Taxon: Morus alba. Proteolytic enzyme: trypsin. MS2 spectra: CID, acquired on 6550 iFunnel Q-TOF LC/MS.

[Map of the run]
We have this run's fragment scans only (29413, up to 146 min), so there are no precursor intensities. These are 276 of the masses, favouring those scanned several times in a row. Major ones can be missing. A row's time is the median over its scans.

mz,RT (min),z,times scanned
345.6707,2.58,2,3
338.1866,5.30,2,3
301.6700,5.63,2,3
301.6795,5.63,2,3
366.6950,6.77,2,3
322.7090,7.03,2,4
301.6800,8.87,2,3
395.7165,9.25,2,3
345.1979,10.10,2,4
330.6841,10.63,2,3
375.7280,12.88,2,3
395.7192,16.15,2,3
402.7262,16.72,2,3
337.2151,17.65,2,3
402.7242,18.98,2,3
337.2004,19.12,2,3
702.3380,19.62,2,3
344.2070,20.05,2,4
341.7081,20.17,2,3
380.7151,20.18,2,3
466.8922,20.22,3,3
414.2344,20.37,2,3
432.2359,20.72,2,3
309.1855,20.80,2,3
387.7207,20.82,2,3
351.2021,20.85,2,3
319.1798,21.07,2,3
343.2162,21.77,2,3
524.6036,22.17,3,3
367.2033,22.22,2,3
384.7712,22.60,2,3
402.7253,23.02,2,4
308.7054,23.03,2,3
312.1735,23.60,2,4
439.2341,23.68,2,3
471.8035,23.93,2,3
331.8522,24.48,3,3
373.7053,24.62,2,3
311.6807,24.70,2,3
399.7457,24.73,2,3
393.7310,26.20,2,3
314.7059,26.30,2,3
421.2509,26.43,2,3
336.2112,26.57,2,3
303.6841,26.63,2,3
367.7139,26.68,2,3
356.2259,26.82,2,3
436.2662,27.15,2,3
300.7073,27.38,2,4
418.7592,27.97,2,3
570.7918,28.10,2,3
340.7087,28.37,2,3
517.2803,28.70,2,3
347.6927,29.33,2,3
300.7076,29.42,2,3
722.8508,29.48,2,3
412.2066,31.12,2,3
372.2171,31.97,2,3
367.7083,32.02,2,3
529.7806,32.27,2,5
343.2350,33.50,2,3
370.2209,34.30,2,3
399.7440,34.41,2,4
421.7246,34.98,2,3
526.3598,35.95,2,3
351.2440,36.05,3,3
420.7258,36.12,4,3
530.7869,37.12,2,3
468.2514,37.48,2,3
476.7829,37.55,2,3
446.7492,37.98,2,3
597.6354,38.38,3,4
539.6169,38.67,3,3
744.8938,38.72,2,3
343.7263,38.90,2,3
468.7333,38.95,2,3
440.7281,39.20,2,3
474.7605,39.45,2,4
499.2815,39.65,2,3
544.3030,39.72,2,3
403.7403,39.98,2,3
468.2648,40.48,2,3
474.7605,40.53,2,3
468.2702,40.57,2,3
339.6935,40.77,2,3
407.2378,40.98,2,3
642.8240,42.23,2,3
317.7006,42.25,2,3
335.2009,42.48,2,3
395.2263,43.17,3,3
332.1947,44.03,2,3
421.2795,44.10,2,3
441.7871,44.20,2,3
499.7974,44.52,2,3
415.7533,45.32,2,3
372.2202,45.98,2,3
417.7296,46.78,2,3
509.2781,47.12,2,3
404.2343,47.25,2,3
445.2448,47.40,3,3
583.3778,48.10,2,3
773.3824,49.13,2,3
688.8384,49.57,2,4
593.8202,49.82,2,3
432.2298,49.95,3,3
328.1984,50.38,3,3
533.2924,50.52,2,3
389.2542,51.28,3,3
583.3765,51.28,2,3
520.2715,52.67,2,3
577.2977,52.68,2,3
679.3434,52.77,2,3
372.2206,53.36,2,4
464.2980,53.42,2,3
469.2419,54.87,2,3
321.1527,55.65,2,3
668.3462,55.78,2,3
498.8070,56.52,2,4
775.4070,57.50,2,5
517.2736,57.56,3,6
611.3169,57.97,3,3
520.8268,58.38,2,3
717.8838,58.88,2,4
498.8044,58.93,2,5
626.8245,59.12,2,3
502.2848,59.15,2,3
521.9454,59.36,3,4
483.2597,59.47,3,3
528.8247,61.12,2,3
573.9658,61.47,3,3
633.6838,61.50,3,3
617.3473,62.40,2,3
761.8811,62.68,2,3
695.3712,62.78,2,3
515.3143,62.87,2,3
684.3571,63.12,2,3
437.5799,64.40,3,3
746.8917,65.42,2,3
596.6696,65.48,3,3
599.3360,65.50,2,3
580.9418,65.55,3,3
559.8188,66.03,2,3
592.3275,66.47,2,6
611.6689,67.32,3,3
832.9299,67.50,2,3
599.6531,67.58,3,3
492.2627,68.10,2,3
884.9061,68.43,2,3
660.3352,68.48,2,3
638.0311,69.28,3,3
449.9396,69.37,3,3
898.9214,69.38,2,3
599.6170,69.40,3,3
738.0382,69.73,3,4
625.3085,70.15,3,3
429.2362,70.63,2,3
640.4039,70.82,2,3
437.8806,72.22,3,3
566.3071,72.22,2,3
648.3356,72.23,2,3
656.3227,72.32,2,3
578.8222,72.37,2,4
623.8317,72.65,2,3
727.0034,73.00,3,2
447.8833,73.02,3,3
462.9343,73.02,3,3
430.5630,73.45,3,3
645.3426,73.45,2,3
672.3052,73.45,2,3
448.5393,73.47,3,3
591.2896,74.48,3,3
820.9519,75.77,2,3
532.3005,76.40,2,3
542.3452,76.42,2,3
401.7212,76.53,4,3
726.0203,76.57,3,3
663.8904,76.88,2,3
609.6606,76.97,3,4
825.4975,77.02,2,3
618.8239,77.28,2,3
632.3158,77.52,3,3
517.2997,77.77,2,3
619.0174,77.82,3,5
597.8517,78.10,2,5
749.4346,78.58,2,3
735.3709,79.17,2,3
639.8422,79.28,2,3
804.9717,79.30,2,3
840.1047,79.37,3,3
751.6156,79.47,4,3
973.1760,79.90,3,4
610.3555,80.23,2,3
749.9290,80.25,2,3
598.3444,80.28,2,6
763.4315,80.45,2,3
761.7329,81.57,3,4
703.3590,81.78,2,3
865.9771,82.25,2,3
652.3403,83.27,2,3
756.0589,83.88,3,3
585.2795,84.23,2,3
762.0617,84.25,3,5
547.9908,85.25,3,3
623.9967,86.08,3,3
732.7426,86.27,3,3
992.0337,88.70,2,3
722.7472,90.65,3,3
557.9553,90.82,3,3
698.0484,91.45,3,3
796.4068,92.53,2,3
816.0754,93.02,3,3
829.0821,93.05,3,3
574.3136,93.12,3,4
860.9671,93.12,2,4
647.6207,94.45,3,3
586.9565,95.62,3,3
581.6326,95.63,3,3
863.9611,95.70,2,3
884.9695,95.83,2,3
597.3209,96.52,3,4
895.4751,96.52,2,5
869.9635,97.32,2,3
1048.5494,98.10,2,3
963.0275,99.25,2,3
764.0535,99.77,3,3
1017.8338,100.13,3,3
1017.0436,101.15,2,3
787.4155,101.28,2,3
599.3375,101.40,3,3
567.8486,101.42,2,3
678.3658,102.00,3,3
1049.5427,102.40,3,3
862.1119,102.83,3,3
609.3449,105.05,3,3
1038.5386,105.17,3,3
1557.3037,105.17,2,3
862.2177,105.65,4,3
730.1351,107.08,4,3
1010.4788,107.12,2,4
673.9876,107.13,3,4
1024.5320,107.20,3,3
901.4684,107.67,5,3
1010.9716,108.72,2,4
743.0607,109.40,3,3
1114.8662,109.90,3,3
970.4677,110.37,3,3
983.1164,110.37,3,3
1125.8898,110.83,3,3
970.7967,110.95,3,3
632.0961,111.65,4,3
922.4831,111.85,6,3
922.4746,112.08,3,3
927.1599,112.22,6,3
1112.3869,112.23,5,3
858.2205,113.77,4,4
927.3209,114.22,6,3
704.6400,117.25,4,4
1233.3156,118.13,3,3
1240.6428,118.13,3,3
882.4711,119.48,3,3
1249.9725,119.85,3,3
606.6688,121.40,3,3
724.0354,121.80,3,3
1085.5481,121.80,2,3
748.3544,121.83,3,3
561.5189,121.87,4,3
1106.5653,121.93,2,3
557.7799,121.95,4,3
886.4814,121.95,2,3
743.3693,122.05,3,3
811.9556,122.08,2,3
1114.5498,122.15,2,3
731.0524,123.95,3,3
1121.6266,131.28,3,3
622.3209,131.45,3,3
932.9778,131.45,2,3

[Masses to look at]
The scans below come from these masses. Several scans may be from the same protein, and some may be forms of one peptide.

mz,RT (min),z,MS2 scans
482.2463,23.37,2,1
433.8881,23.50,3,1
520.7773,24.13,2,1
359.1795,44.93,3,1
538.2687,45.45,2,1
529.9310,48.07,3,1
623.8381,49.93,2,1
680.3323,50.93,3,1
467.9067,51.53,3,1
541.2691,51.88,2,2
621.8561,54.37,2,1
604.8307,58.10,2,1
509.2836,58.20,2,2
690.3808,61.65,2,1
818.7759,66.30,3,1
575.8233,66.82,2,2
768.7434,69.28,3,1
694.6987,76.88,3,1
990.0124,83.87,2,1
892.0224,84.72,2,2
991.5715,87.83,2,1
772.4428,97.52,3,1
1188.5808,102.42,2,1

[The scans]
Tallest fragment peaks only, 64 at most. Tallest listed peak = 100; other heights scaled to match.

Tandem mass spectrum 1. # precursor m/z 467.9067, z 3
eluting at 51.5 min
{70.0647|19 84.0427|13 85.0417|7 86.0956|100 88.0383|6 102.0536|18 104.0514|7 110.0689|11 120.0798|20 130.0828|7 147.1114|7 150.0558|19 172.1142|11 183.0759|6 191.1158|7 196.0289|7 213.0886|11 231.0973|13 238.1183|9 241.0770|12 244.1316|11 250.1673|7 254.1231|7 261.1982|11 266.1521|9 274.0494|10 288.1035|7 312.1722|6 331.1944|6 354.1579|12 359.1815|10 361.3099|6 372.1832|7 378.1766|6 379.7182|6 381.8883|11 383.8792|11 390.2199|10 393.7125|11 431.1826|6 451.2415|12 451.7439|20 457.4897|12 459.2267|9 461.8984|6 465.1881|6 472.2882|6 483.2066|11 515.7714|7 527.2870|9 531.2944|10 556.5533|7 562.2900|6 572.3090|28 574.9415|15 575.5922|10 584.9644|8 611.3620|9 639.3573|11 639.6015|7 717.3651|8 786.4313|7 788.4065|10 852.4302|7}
Fragment annotation: 147.1114 is y1, 531.2944 is y4, 266.1521 is y4 2+, 717.3651 is y6, 359.1815 is y6 2+, 451.2415 is y8 2+, 515.7714 is y9 2+, 572.3090 is y10 2+, 372.1832 is b3, 130.0828 is y1-NH3, 241.0770 is b2-H2O, 354.1579 is b3-H2O, 483.2066 is b4-H2O, 102.0536 is a1, 231.0973 is a2, 461.8984 is p-H2O 3+, 70.0647 is immonium P, 84.0427 is immonium E-H2O, 86.0956 is immonium L/I, 88.0383 is immonium D, 104.0514 is immonium M
Top candidate: EELEALADPMRK
Estimated confidence: 99%

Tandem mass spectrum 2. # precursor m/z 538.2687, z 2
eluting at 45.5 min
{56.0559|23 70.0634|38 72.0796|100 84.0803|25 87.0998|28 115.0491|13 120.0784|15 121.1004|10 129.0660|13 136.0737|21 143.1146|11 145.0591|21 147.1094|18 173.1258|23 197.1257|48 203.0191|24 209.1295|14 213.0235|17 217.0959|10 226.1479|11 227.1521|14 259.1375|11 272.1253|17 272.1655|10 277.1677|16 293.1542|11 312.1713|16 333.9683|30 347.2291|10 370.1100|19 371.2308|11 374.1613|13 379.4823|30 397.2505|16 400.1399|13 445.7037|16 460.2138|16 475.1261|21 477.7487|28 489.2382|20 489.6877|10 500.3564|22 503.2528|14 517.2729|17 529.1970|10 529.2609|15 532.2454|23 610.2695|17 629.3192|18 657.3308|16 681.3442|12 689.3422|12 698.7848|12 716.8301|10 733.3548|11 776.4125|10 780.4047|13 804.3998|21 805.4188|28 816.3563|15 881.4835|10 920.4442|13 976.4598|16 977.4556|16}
Fragment annotation: 147.1094 is y1, 397.2505 is y3, 657.3308 is y5, 804.3998 is y6, 460.2138 is y7 2+, 976.4598 is y8, 272.1253 is b3, 529.2609 is p-H2O 2+, 72.0796 is immonium V, 84.0803 is immonium K-NH3, 120.0784 is immonium F, 977.4556 is y8 isotope
Top candidate: VGDFEMHLK
Estimated confidence: 95%

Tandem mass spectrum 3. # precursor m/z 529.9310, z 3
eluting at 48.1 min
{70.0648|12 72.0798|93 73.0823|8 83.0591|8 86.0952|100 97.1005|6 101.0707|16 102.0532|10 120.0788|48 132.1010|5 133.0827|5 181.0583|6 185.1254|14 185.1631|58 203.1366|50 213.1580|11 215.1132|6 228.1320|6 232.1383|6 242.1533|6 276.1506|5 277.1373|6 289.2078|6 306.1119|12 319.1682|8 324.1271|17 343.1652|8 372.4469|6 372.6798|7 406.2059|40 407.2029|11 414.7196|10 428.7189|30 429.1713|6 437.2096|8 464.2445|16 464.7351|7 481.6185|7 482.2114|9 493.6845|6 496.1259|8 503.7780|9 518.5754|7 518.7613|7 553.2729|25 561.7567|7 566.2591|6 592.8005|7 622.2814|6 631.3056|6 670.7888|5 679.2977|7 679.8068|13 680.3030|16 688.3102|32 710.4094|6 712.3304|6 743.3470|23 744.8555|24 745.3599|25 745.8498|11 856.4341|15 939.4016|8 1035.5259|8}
Fragment annotation: 232.1383 is y2, 319.1682 is y3, 406.2059 is y4, 553.2729 is y5, 277.1373 is y5 2+, 939.4016 is y8, 688.3102 is y12 2+, 744.8555 is y13 2+, 213.1580 is b2, 1035.5259 is b9, 215.1132 is y2-NH3, 622.2814 is y11-NH3 2+, 679.2977 is y12-H2O 2+, 679.8068 is y12-NH3 2+, 185.1631 is a2, 324.1271 is internal DAH, 437.2096 is internal LDAH, 72.0798 is immonium V, 86.0952 is immonium L/I, 101.0707 is immonium Q, 102.0532 is immonium E, 120.0788 is immonium F, 73.0823 is immonium V isotope, 680.3030 is y12-NH3 2+ isotope, 745.3599 is y13 2+ isotope
Top candidate: VLDAHIEEQFSSGR
Estimated confidence: 99%

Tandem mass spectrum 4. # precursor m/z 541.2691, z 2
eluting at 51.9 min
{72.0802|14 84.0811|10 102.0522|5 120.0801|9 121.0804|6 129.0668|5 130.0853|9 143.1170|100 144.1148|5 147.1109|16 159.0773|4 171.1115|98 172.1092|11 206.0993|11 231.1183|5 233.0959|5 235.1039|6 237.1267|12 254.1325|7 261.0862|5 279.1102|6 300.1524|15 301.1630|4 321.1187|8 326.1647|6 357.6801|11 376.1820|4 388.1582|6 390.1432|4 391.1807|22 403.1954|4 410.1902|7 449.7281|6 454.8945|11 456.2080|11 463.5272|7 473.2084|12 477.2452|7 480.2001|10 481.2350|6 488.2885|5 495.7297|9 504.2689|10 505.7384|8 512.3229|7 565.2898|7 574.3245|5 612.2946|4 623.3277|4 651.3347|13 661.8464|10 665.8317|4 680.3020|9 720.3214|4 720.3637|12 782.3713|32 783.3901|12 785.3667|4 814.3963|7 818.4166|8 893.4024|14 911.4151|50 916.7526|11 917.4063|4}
Fragment annotation: 147.1109 is y1, 391.1807 is y3, 504.2689 is y4, 651.3347 is y5, 326.1647 is y5 2+, 782.3713 is y6, 911.4151 is y7, 456.2080 is y7 2+, 505.7384 is y8 2+, 171.1115 is b2, 300.1524 is b3, 130.0853 is y1-NH3, 893.4024 is y7-H2O, 917.4063 is b8-H2O, 143.1170 is a2, 233.0959 is internal EM-CO, 261.0862 is internal EM, 376.1820 is internal FID, 72.0802 is immonium V, 84.0811 is immonium K-NH3, 120.0801 is immonium F
Top candidate: AVEMFIDEK
Estimated confidence: 99%

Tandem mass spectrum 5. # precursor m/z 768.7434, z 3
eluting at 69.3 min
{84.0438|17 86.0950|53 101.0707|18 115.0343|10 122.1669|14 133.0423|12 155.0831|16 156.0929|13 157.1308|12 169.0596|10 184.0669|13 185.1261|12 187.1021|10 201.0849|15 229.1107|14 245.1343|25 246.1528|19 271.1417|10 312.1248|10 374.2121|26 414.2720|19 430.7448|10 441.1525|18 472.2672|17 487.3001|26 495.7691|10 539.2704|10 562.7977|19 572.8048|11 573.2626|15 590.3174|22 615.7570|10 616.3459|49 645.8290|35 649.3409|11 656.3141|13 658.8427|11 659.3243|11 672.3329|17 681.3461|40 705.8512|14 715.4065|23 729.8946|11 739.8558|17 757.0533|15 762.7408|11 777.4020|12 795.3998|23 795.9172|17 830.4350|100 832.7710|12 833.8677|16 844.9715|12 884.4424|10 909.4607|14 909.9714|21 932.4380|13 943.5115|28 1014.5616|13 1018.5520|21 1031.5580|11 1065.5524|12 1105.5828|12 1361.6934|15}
Fragment annotation: 246.1528 is y2, 374.2121 is y3, 487.3001 is y4, 616.3459 is y5, 715.4065 is y6, 830.4350 is y7, 943.5115 is y8, 472.2672 is y8 2+, 1014.5616 is y9, 245.1343 is b2, 1018.5520 is b10, 1105.5828 is b11, 645.8290 is b13 2+, 1361.6934 is b14, 681.3461 is b14 2+, 795.3998 is b16 2+, 909.4607 is b18 2+, 1065.5524 is b21 2+, 562.7977 is y10-H2O 2+, 572.8048 is b12-H2O 2+, 762.7408 is p-H2O 3+, 185.1261 is internal AI, 84.0438 is immonium E-H2O, 86.0950 is immonium L/I, 101.0707 is immonium Q
Top candidate: IMIHQPLGGASGQAIDVEIQAR
Estimated confidence: 98%

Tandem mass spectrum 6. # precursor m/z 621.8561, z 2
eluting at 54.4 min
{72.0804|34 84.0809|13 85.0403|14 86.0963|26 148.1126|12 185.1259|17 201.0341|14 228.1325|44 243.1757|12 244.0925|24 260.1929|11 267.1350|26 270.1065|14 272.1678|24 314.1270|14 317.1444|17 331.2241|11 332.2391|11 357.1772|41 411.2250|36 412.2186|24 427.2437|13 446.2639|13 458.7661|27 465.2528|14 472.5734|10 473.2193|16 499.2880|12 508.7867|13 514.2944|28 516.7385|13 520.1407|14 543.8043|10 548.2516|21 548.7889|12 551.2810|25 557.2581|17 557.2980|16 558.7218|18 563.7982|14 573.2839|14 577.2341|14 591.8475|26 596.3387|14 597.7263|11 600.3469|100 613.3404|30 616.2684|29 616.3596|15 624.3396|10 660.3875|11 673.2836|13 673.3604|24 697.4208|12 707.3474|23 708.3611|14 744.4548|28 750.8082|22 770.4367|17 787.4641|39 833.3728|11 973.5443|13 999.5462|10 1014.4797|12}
Fragment annotation: 260.1929 is y2, 446.2639 is y4, 616.3596 is y6, 787.4641 is y7, 228.1325 is b2, 357.1772 is b3, 499.2880 is y5-H2O, 770.4367 is y7-NH3, 613.3404 is p-NH3 2+, 72.0804 is immonium V, 84.0809 is immonium K-NH3, 86.0963 is immonium L/I
Top candidate: LNEVK(+43.01)VADALK
Estimated confidence: 90%

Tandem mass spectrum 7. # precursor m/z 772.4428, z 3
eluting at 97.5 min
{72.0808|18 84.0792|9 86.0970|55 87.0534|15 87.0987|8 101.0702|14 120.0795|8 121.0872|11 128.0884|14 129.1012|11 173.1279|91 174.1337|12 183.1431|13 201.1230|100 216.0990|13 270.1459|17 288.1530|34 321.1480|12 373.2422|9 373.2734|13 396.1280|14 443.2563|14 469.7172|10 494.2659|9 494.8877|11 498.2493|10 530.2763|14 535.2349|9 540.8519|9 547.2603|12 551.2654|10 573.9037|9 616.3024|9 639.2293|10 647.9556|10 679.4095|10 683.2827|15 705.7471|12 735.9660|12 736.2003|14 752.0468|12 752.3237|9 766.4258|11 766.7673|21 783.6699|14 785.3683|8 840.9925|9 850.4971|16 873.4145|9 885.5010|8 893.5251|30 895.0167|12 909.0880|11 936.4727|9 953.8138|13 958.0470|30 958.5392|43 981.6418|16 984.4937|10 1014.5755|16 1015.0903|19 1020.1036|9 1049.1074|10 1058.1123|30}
Fragment annotation: 981.6418 is y9, 540.8519 is y10 2+, 893.5251 is y16 2+, 958.0470 is y17 2+, 1014.5755 is y18 2+, 1058.1123 is y19 2+, 201.1230 is b2, 288.1530 is b3, 530.2763 is b5, 129.1012 is y1-H2O, 840.9925 is y15-H2O 2+, 1049.1074 is y19-H2O 2+, 270.1459 is b3-H2O, 173.1279 is a2, 766.7673 is p-NH3 3+, 216.0990 is internal SQ, 72.0808 is immonium V, 84.0792 is immonium K-NH3, 86.0970 is immonium L/I, 101.0702 is immonium Q, 120.0795 is immonium F, 87.0987 is immonium L/I isotope
Top candidate: SLSLESQTLEFVNGKPLVLLK
Estimated confidence: 90%

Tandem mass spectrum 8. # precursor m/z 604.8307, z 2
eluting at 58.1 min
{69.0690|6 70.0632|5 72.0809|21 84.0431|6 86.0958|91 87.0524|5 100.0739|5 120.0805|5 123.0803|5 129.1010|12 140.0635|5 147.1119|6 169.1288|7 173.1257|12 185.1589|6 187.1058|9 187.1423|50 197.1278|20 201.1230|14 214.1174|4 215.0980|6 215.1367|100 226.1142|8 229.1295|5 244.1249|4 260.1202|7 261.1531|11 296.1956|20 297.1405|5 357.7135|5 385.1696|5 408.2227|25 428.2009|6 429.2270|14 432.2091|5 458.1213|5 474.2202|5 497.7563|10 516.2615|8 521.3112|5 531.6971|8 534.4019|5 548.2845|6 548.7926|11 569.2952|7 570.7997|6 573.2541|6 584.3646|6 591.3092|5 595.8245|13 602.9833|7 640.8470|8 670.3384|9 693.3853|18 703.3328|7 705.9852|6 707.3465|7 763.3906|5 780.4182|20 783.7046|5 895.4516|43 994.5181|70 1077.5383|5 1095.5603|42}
Fragment annotation: 147.1119 is y1, 261.1531 is y2, 408.2227 is y3, 521.3112 is y4, 693.3853 is y6, 780.4182 is y7, 895.4516 is y8, 994.5181 is y9, 497.7563 is y9 2+, 1095.5603 is y10, 548.2845 is y10 2+, 215.1367 is b2, 429.2270 is b4, 516.2615 is b5, 129.1010 is y1-H2O, 244.1249 is y2-NH3, 763.3906 is y7-NH3, 1077.5383 is y10-H2O, 197.1278 is b2-H2O, 296.1956 is b3-H2O, 569.2952 is b6-H2O, 670.3384 is b7-H2O, 187.1423 is a2, 595.8245 is p-H2O 2+, 173.1257 is internal TV-CO, 201.1230 is internal TV, 260.1202 is internal SAT, 72.0809 is immonium V, 86.0958 is immonium L/I, 120.0805 is immonium F
Top candidate: ITVDSATLFNK
Estimated confidence: 99%

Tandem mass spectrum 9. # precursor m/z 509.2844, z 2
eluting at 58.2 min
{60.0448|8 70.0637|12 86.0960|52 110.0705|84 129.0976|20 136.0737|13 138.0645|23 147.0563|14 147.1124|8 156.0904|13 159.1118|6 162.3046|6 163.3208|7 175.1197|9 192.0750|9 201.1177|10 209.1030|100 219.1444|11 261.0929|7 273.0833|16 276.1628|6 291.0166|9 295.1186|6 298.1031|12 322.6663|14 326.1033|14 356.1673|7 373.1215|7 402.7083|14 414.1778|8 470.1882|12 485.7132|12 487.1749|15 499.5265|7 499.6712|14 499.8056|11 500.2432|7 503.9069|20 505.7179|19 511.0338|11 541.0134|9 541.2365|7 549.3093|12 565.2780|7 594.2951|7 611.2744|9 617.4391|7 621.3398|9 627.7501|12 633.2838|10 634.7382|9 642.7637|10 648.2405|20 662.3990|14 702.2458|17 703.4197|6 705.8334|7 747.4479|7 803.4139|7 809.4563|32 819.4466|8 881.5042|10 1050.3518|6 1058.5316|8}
Fragment annotation: 175.1197 is y1, 549.3093 is y5, 662.3990 is y6, 809.4563 is y7, 209.1030 is b2, 356.1673 is b3, 621.3398 is b6-H2O, 86.0960 is immonium L/I, 110.0705 is immonium H
Top candidate: HAFIGIGFR
Estimated confidence: 98%

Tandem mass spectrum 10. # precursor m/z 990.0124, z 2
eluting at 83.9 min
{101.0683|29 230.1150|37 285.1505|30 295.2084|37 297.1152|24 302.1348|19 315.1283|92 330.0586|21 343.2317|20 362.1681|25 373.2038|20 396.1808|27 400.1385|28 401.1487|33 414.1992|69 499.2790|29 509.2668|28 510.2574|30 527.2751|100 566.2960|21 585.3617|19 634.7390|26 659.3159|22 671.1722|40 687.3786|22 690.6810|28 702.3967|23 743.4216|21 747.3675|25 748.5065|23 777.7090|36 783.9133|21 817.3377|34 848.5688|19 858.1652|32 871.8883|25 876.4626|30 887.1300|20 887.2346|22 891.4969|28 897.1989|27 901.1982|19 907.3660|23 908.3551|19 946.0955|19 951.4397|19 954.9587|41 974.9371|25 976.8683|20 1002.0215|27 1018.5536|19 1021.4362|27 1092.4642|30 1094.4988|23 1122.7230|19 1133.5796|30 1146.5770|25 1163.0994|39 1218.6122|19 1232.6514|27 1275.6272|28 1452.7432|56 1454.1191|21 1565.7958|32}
Fragment annotation: 343.2317 is y3, 585.3617 is y5, 743.4216 is y7, 1018.5536 is y9, 1133.5796 is y10, 1232.6514 is y11, 1452.7432 is y13, 1565.7958 is y14, 315.1283 is b3, 414.1992 is b4, 527.2751 is b5, 747.3675 is b7, 297.1152 is b3-H2O, 396.1808 is b4-H2O, 509.2668 is b5-H2O, 510.2574 is b5-NH3, 566.2960 is b6-H2O
Top candidate: EGQVIGYVDQFGTELPVK
Estimated confidence: 99%

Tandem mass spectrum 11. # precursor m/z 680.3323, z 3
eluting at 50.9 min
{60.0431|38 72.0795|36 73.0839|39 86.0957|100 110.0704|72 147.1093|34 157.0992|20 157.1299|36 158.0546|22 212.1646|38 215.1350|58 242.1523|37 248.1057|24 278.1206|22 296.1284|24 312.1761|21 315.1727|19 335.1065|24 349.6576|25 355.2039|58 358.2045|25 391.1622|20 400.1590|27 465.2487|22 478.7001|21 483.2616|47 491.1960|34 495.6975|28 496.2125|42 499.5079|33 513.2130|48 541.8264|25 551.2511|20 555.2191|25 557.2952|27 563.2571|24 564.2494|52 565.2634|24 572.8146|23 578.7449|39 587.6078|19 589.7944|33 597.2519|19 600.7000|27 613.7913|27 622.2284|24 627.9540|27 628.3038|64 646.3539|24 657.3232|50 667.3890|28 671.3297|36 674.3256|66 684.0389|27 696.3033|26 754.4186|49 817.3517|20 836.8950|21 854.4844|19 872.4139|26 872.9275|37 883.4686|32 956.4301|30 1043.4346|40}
Fragment annotation: 147.1093 is y1, 355.2039 is y3, 483.2616 is y4, 667.3890 is y6, 754.4186 is y7, 883.4686 is y8, 671.3297 is y12 2+, 836.8950 is y15 2+, 872.4139 is y16 2+, 296.1284 is b3, 496.2125 is b5, 597.2519 is b6, 349.6576 is b7 2+, 478.7001 is b9 2+, 1043.4346 is b10, 278.1206 is b3-H2O, 513.2130 is b10-H2O 2+, 674.3256 is p-H2O 3+, 60.0431 is immonium S, 86.0957 is immonium L/I, 110.0704 is immonium H
Top candidate: ASHAETTEESLESAIQHAK
Estimated confidence: 99%

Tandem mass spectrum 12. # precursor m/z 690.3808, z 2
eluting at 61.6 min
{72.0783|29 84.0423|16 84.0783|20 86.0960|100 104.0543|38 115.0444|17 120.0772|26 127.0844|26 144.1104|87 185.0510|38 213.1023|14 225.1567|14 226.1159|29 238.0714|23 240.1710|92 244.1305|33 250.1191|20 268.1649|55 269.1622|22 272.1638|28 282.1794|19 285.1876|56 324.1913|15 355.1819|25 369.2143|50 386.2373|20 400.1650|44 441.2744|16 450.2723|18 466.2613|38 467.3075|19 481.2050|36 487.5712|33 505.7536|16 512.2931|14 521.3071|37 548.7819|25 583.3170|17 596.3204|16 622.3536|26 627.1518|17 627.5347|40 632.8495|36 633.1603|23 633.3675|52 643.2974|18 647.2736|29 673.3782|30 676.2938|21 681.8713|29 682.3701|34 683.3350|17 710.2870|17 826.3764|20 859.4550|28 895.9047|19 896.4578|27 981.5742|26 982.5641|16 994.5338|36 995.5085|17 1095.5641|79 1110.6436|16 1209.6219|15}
Fragment annotation: no assignments
Top candidate: none found

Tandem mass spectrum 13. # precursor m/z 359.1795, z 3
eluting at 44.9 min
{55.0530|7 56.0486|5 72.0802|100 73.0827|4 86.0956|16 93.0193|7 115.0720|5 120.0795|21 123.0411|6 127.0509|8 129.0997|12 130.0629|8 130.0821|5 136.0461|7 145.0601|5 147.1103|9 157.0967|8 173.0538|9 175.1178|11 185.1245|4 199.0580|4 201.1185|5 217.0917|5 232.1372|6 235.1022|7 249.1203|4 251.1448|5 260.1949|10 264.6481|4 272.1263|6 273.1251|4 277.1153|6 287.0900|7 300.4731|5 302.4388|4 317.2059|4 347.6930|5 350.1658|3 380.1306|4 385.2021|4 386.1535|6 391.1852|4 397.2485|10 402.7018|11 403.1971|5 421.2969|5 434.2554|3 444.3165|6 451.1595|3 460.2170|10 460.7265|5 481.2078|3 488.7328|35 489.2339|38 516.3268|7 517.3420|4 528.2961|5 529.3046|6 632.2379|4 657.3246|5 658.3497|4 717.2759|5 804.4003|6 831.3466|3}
The same neutral mass as scan 2, in a different charge state. The peaks in common include scan 2's b3, y1, y3, y5, y6 and y7 2+.
Fragment annotation: 147.1103 is y1, 260.1949 is y2, 397.2485 is y3, 528.2961 is y4, 264.6481 is y4 2+, 657.3246 is y5, 804.4003 is y6, 402.7018 is y6 2+, 460.2170 is y7 2+, 488.7328 is y8 2+, 157.0967 is b2, 272.1263 is b3, 129.0997 is a2, 145.0601 is internal GD-CO, 173.0538 is internal GD, 249.1203 is internal FE-CO, 277.1153 is internal FE, 72.0802 is immonium V, 86.0956 is immonium L/I, 120.0795 is immonium F, 73.0827 is immonium V isotope, 489.2339 is y8 2+ isotope
Top candidate: VGDFEMHLK
Estimated confidence: 99%

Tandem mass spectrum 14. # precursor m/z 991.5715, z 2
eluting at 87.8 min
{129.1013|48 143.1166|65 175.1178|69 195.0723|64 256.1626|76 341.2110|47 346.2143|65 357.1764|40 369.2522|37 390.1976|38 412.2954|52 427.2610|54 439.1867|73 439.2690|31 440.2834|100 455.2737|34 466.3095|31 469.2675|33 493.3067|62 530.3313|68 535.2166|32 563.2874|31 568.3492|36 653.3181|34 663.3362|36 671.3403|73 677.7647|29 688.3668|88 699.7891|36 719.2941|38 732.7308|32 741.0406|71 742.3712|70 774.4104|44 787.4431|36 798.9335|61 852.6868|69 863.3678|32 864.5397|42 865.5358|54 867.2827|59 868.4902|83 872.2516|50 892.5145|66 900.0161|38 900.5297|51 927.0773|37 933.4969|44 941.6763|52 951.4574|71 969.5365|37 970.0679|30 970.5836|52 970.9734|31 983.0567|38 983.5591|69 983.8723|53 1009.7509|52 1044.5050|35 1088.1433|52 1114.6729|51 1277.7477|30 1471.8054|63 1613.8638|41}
Fragment annotation: 175.1178 is y1, 346.2143 is y2, 688.3668 is y5, 787.4431 is y6, 900.5297 is y7, 1114.6729 is y9, 1471.8054 is y13, 892.5145 is y17 2+, 256.1626 is b3, 369.2522 is b4, 440.2834 is b5, 568.3492 is b7, 868.4902 is b10, 969.5365 is b11, 671.3403 is y5-NH3, 798.9335 is y15-NH3 2+, 493.3067 is b6-H2O, 1277.7477 is b14-NH3, 412.2954 is a5, 983.0567 is p-NH3 2+, 983.5591 is p-NH3 2+ isotope
Top candidate: VVGLAAGSNVTLLVDQVK(+43.01)R
Estimated confidence: 85%

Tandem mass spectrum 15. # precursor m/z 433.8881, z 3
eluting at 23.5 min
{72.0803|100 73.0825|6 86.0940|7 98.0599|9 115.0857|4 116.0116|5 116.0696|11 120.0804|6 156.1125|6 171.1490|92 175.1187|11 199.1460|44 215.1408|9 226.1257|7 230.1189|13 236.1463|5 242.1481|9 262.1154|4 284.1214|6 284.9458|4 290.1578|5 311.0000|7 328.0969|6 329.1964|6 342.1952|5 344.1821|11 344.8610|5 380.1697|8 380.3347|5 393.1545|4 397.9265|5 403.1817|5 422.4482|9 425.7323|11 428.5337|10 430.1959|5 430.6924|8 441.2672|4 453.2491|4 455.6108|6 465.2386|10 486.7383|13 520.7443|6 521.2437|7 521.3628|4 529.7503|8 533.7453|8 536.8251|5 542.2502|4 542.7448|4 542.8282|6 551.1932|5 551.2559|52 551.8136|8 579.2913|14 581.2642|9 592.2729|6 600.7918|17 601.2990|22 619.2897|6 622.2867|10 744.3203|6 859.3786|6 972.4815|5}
Fragment annotation: 175.1187 is y1, 859.3786 is y6, 430.1959 is y6 2+, 972.4815 is y7, 486.7383 is y7 2+, 551.2559 is y8 2+, 600.7918 is y9 2+, 199.1460 is b2, 441.2672 is b4, 542.2502 is y8-H2O 2+, 542.7448 is y8-NH3 2+, 592.2729 is y9-NH3 2+, 171.1490 is a2, 215.1408 is internal LT, 344.1821 is internal ELT, 72.0803 is immonium V, 86.0940 is immonium L/I, 73.0825 is immonium V isotope, 601.2990 is y9 2+ isotope
Top candidate: VVELTC(+57.02)DK(+43.01)HR
Estimated confidence: 70%

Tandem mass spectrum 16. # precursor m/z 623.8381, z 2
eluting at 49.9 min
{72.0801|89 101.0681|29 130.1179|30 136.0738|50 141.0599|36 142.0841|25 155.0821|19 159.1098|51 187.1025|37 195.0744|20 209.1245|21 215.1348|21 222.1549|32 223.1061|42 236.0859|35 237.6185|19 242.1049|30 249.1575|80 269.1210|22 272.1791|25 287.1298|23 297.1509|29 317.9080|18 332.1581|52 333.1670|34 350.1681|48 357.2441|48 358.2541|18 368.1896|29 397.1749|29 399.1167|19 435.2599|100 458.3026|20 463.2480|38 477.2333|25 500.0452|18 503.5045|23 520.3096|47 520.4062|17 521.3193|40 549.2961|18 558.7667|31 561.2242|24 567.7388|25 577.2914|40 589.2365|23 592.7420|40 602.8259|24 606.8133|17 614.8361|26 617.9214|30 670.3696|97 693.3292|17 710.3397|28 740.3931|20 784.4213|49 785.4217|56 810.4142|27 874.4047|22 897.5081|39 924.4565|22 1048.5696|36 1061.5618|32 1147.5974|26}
Fragment annotation: 357.2441 is y3, 458.3026 is y4, 670.3696 is y6, 784.4213 is y7, 897.5081 is y8, 1147.5974 is y10, 187.1025 is b2, 350.1681 is b3, 463.2480 is b4, 577.2914 is b5, 332.1581 is b3-H2O, 159.1098 is a2, 435.2599 is a4, 549.2961 is a5, 614.8361 is p-H2O 2+, 72.0801 is immonium V, 136.0738 is immonium Y
Top candidate: VSYINPDTPLK
Estimated confidence: 99%

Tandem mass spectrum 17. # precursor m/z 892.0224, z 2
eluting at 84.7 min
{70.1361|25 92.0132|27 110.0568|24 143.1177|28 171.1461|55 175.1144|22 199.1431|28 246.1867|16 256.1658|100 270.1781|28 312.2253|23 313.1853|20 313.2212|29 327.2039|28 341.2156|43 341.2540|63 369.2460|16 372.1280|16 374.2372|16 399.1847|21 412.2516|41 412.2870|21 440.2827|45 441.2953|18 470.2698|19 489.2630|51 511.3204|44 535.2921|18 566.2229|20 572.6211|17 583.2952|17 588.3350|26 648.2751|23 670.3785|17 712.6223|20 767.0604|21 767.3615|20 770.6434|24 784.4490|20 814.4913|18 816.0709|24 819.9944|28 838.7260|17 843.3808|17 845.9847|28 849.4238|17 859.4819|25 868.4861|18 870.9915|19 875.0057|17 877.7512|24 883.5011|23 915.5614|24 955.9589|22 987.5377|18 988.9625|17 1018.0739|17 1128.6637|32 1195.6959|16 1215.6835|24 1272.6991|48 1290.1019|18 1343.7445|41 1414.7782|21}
Relative to scan 14, this peptide measures about 199.10 Da lighter. Shared peaks include scan 14's b3, b4, b5 and b10. Shifted by that mass: scan 14's y5 to 489.2630 (y4 here), y6 to 588.3350 (y5 here), y13 to 1272.6991 (y12 here).
Fragment annotation: 374.2372 is y3, 489.2630 is y4, 588.3350 is y5, 814.4913 is y7, 1128.6637 is y10, 1215.6835 is y11, 1272.6991 is y12, 1343.7445 is y13, 1414.7782 is y14, 199.1431 is b2, 256.1658 is b3, 369.2460 is b4, 440.2827 is b5, 511.3204 is b6, 868.4861 is b10, 1195.6959 is b13, 171.1461 is a2, 341.2540 is a4, 412.2870 is a5, 883.5011 is p-NH3 2+, 270.1781 is internal VGL, 313.1853 is internal GLAA, 341.2156 is internal VGLA
Top candidate: VVGLAAGSNVTLLVDQVK
Estimated confidence: 99%

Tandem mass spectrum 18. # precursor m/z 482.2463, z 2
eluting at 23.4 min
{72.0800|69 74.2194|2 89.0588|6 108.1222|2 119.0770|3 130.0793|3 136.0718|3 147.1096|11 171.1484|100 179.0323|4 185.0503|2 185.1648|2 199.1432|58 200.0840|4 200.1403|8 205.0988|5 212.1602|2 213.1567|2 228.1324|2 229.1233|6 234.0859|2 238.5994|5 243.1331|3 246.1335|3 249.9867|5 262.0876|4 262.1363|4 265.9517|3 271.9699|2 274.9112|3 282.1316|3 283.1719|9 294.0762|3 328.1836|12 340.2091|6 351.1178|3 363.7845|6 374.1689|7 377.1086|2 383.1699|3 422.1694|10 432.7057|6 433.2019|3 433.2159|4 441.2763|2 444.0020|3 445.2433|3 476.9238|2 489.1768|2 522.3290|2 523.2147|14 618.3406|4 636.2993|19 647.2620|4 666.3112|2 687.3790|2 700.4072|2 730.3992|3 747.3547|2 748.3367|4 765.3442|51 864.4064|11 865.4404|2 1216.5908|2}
Fragment annotation: 147.1096 is y1, 262.1363 is y2, 422.1694 is y3, 523.2147 is y4, 636.2993 is y5, 765.3442 is y6, 383.1699 is y6 2+, 864.4064 is y7, 432.7057 is y7 2+, 199.1432 is b2, 328.1836 is b3, 441.2763 is b4, 374.1689 is y6-H2O 2+, 171.1484 is a2, 243.1331 is internal EL, 377.1086 is internal TC(+57.02)D, 72.0800 is immonium V
Top candidate: VVELTC(+57.02)DK
Estimated confidence: 99%

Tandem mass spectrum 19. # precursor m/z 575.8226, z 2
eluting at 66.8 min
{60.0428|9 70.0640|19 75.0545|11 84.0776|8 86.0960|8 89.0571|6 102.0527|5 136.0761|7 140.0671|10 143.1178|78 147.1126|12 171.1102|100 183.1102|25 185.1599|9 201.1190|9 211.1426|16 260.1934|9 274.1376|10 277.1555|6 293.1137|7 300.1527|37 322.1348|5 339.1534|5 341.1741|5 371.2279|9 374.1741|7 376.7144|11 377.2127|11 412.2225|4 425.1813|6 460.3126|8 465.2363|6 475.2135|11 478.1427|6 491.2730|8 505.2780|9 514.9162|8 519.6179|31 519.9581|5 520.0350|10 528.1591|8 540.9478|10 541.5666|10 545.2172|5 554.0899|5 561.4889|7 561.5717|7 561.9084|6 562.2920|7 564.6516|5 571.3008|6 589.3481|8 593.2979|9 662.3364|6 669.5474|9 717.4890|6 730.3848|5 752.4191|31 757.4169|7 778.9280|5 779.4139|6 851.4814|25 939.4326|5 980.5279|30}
Fragment annotation: 147.1126 is y1, 260.1934 is y2, 460.3126 is y4, 589.3481 is y5, 752.4191 is y6, 376.7144 is y6 2+, 851.4814 is y7, 980.5279 is y8, 171.1102 is b2, 300.1527 is b3, 562.2920 is b5, 143.1178 is a2, 293.1137 is internal YE, 86.0960 is immonium L/I, 136.0761 is immonium Y
Top candidate: GIEVYESIIK
Estimated confidence: 99%

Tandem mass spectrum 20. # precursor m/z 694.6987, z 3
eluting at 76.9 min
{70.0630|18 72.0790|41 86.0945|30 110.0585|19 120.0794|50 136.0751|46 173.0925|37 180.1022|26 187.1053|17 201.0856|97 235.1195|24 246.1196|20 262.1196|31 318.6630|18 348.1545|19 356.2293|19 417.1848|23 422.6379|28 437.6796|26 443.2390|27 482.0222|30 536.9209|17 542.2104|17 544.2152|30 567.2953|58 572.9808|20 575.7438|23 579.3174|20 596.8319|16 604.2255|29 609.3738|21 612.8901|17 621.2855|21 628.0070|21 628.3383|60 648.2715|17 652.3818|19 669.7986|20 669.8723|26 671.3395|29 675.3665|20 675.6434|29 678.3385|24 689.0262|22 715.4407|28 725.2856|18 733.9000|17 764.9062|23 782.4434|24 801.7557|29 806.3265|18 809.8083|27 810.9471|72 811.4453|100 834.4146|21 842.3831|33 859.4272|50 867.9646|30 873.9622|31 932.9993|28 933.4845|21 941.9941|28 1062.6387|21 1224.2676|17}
Fragment annotation: 715.4407 is y7, 1062.6387 is y10, 669.8723 is y12 2+, 733.9000 is y13 2+, 782.4434 is y14 2+, 810.9471 is y15 2+, 867.9646 is y16 2+, 201.0856 is b2, 348.1545 is b3, 932.9993 is y17-NH3 2+, 173.0925 is a2, 689.0262 is p-NH3 3+, 70.0630 is immonium P, 72.0790 is immonium V, 86.0945 is immonium L/I, 120.0794 is immonium F, 811.4453 is y15 2+ isotope
Top candidate: AEFNGPQFEPHITVVGAIR
Estimated confidence: 90%

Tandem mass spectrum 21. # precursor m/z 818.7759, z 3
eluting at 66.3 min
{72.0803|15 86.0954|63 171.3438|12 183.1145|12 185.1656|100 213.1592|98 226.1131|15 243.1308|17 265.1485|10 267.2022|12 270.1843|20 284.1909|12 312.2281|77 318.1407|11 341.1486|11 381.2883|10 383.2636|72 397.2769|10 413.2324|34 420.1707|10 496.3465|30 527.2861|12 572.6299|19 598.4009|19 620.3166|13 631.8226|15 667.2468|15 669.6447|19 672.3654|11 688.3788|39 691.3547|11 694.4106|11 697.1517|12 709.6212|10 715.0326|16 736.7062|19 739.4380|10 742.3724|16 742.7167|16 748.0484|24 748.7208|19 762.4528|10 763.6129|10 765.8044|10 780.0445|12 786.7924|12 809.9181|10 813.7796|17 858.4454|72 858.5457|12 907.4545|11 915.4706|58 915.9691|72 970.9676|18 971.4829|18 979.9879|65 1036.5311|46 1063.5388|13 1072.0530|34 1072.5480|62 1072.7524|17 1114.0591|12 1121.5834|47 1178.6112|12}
Fragment annotation: 620.3166 is y5, 631.8226 is y11 2+, 688.3788 is y12 2+, 809.9181 is y14 2+, 858.4454 is y15 2+, 915.4706 is y16 2+, 979.9879 is y17 2+, 1036.5311 is y18 2+, 1072.0530 is y19 2+, 715.0326 is y19 3+, 1121.5834 is y20 2+, 213.1592 is b2, 312.2281 is b3, 383.2636 is b4, 496.3465 is b5, 739.4380 is b7, 970.9676 is y17-H2O 2+, 971.4829 is y17-NH3 2+, 1063.5388 is y19-NH3 2+, 185.1656 is a2, 341.1486 is internal ENP, 72.0803 is immonium V, 86.0954 is immonium L/I, 915.9691 is y16 2+ isotope, 1072.5480 is y19 2+ isotope
Top candidate: VIVAIENPQDITVQSARPYGQR
Estimated confidence: 90%

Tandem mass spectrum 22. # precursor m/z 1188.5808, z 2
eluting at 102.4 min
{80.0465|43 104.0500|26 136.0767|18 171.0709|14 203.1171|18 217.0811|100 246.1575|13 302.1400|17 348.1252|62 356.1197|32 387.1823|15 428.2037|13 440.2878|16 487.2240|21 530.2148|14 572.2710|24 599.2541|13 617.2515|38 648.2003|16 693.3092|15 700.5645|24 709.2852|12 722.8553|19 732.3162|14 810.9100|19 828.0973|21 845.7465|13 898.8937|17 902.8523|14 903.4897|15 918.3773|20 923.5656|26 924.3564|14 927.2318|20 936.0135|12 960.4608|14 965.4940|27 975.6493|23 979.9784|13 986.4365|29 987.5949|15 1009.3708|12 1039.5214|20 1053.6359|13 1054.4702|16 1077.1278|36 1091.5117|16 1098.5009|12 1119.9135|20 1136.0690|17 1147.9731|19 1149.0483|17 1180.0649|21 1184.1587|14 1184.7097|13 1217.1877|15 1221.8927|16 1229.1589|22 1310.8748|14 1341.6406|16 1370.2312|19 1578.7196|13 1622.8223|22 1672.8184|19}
Fragment annotation: 246.1575 is y2, 960.4608 is y7, 722.8553 is y11 2+, 965.4940 is y16 2+, 217.0811 is b2, 348.1252 is b3, 732.3162 is b7, 1136.0690 is y19-H2O 2+, 617.2515 is b6-H2O, 1180.0649 is p-NH3 2+, 104.0500 is immonium M, 136.0767 is immonium Y
Top candidate: SEMVTSPSLEEIIHYDLWAR
Estimated confidence: 90%

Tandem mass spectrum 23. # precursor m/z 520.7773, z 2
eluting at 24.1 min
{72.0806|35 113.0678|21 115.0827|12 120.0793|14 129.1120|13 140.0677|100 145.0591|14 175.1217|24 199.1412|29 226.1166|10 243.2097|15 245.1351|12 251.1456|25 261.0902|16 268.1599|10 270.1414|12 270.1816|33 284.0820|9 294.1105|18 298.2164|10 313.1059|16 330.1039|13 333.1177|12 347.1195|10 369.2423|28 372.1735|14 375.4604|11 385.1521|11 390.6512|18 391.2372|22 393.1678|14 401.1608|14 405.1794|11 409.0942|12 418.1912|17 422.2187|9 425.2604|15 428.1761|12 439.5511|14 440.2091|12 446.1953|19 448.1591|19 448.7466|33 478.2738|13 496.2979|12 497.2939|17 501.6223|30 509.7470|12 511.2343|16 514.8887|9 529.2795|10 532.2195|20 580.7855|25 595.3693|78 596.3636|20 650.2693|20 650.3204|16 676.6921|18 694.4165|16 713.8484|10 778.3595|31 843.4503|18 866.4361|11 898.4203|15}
Fragment annotation: 175.1217 is y1, 425.2604 is y3, 496.2979 is y4, 595.3693 is y5, 391.2372 is y7 2+, 448.7466 is y8 2+, 145.0591 is b2, 347.1195 is b4, 446.1953 is b5, 866.4361 is b9, 428.1761 is b5-H2O, 418.1912 is a5, 270.1816 is internal VVA, 72.0806 is immonium V, 129.1120 is immonium R
Top candidate: SGDSVVALHR
Estimated confidence: 99%

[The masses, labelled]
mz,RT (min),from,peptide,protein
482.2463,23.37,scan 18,VVELTC(+57.02)DK,DXR
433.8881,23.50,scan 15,VVELTC(+57.02)DK(+43.01)HR (uncertain),"DXR, if the peptide is right"
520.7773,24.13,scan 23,SGDSVVALHR,Pyruvate kinase (W9RZ26)
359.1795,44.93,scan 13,VGDFEMHLK,Lipoyl-binding domain-containing protein (W9QJ96)
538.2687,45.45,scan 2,VGDFEMHLK,Lipoyl-binding domain-containing protein (W9QJ96)
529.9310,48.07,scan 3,VLDAHIEEQFSSGR,40S ribosomal protein S8 (W9R491)
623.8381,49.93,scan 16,VSYINPDTPLK,L-ascorbate oxidase-like protein (W9SSL4)
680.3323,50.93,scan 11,ASHAETTEESLESAIQHAK,Pyruvate kinase (W9RZ26)
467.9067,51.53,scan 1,EELEALADPMRK,Uncharacterized protein (W9QQG0)
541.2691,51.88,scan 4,AVEMFIDEK,DXR
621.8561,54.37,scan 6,LNEVK(+43.01)VADALK,DXR
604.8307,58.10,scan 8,ITVDSATLFNK,DXR
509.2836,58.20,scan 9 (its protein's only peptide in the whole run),HAFIGIGFR,NECAP PHear domain-containing protein (W9RYM3) (rests on one peptide)
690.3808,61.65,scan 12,unknown,-
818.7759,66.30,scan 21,VIVAIENPQDITVQSARPYGQR,Small ribosomal subunit protein uS2 (W9RF52)
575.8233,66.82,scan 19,GIEVYESIIK,Peptidase M20 dimerisation domain-containing protein (W9R3V0)
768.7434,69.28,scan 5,IMIHQPLGGASGQAIDVEIQAR,ATP-dependent Clp protease proteolytic subunit (W9RI69)
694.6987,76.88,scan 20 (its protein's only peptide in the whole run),AEFNGPQFEPHITVVGAIR,Cyclic phosphodiesterase (W9QQY5) (rests on one peptide)
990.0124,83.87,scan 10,EGQVIGYVDQFGTELPVK,Lipoyl-binding domain-containing protein (W9QJ96)
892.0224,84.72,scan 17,VVGLAAGSNVTLLVDQVK,DXR
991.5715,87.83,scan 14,VVGLAAGSNVTLLVDQVK(+43.01)R,DXR
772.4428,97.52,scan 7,SLSLESQTLEFVNGKPLVLLK,Peptidase M20 dimerisation domain-containing protein (W9R3V0)
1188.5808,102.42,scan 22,SEMVTSPSLEEIIHYDLWAR,DXR

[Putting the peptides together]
- Scans 2, 10 and 13: 2 peptides of Lipoyl-binding domain-containing protein (L484_012276, W9QJ96, Morus notabilis). These scans cover residues 120-128 and 233-250 of its 285 residues.
- Scans 4, 6, 8, 14, 17, 18 and 22: 7 peptides of 1-deoxy-D-xylulose-5-phosphate reductoisomerase (DXR, A0A1D8KVV4, Morus alba). These scans cover residues 103-121, 261-271, 281-291, 408-416, 425-432 and 435-454 of its 471 residues. Scan 15 may belong here too.
- Scans 7 and 19: 2 peptides of Peptidase M20 dimerisation domain-containing protein (L484_002939, W9R3V0, Morus notabilis). These scans cover residues 68-88 and 442-451 of its 469 residues.
- Scans 11 and 23: 2 peptides of Pyruvate kinase (L484_002343, W9RZ26, Morus notabilis). These scans cover residues 459-477 and 484-493 of its 506 residues.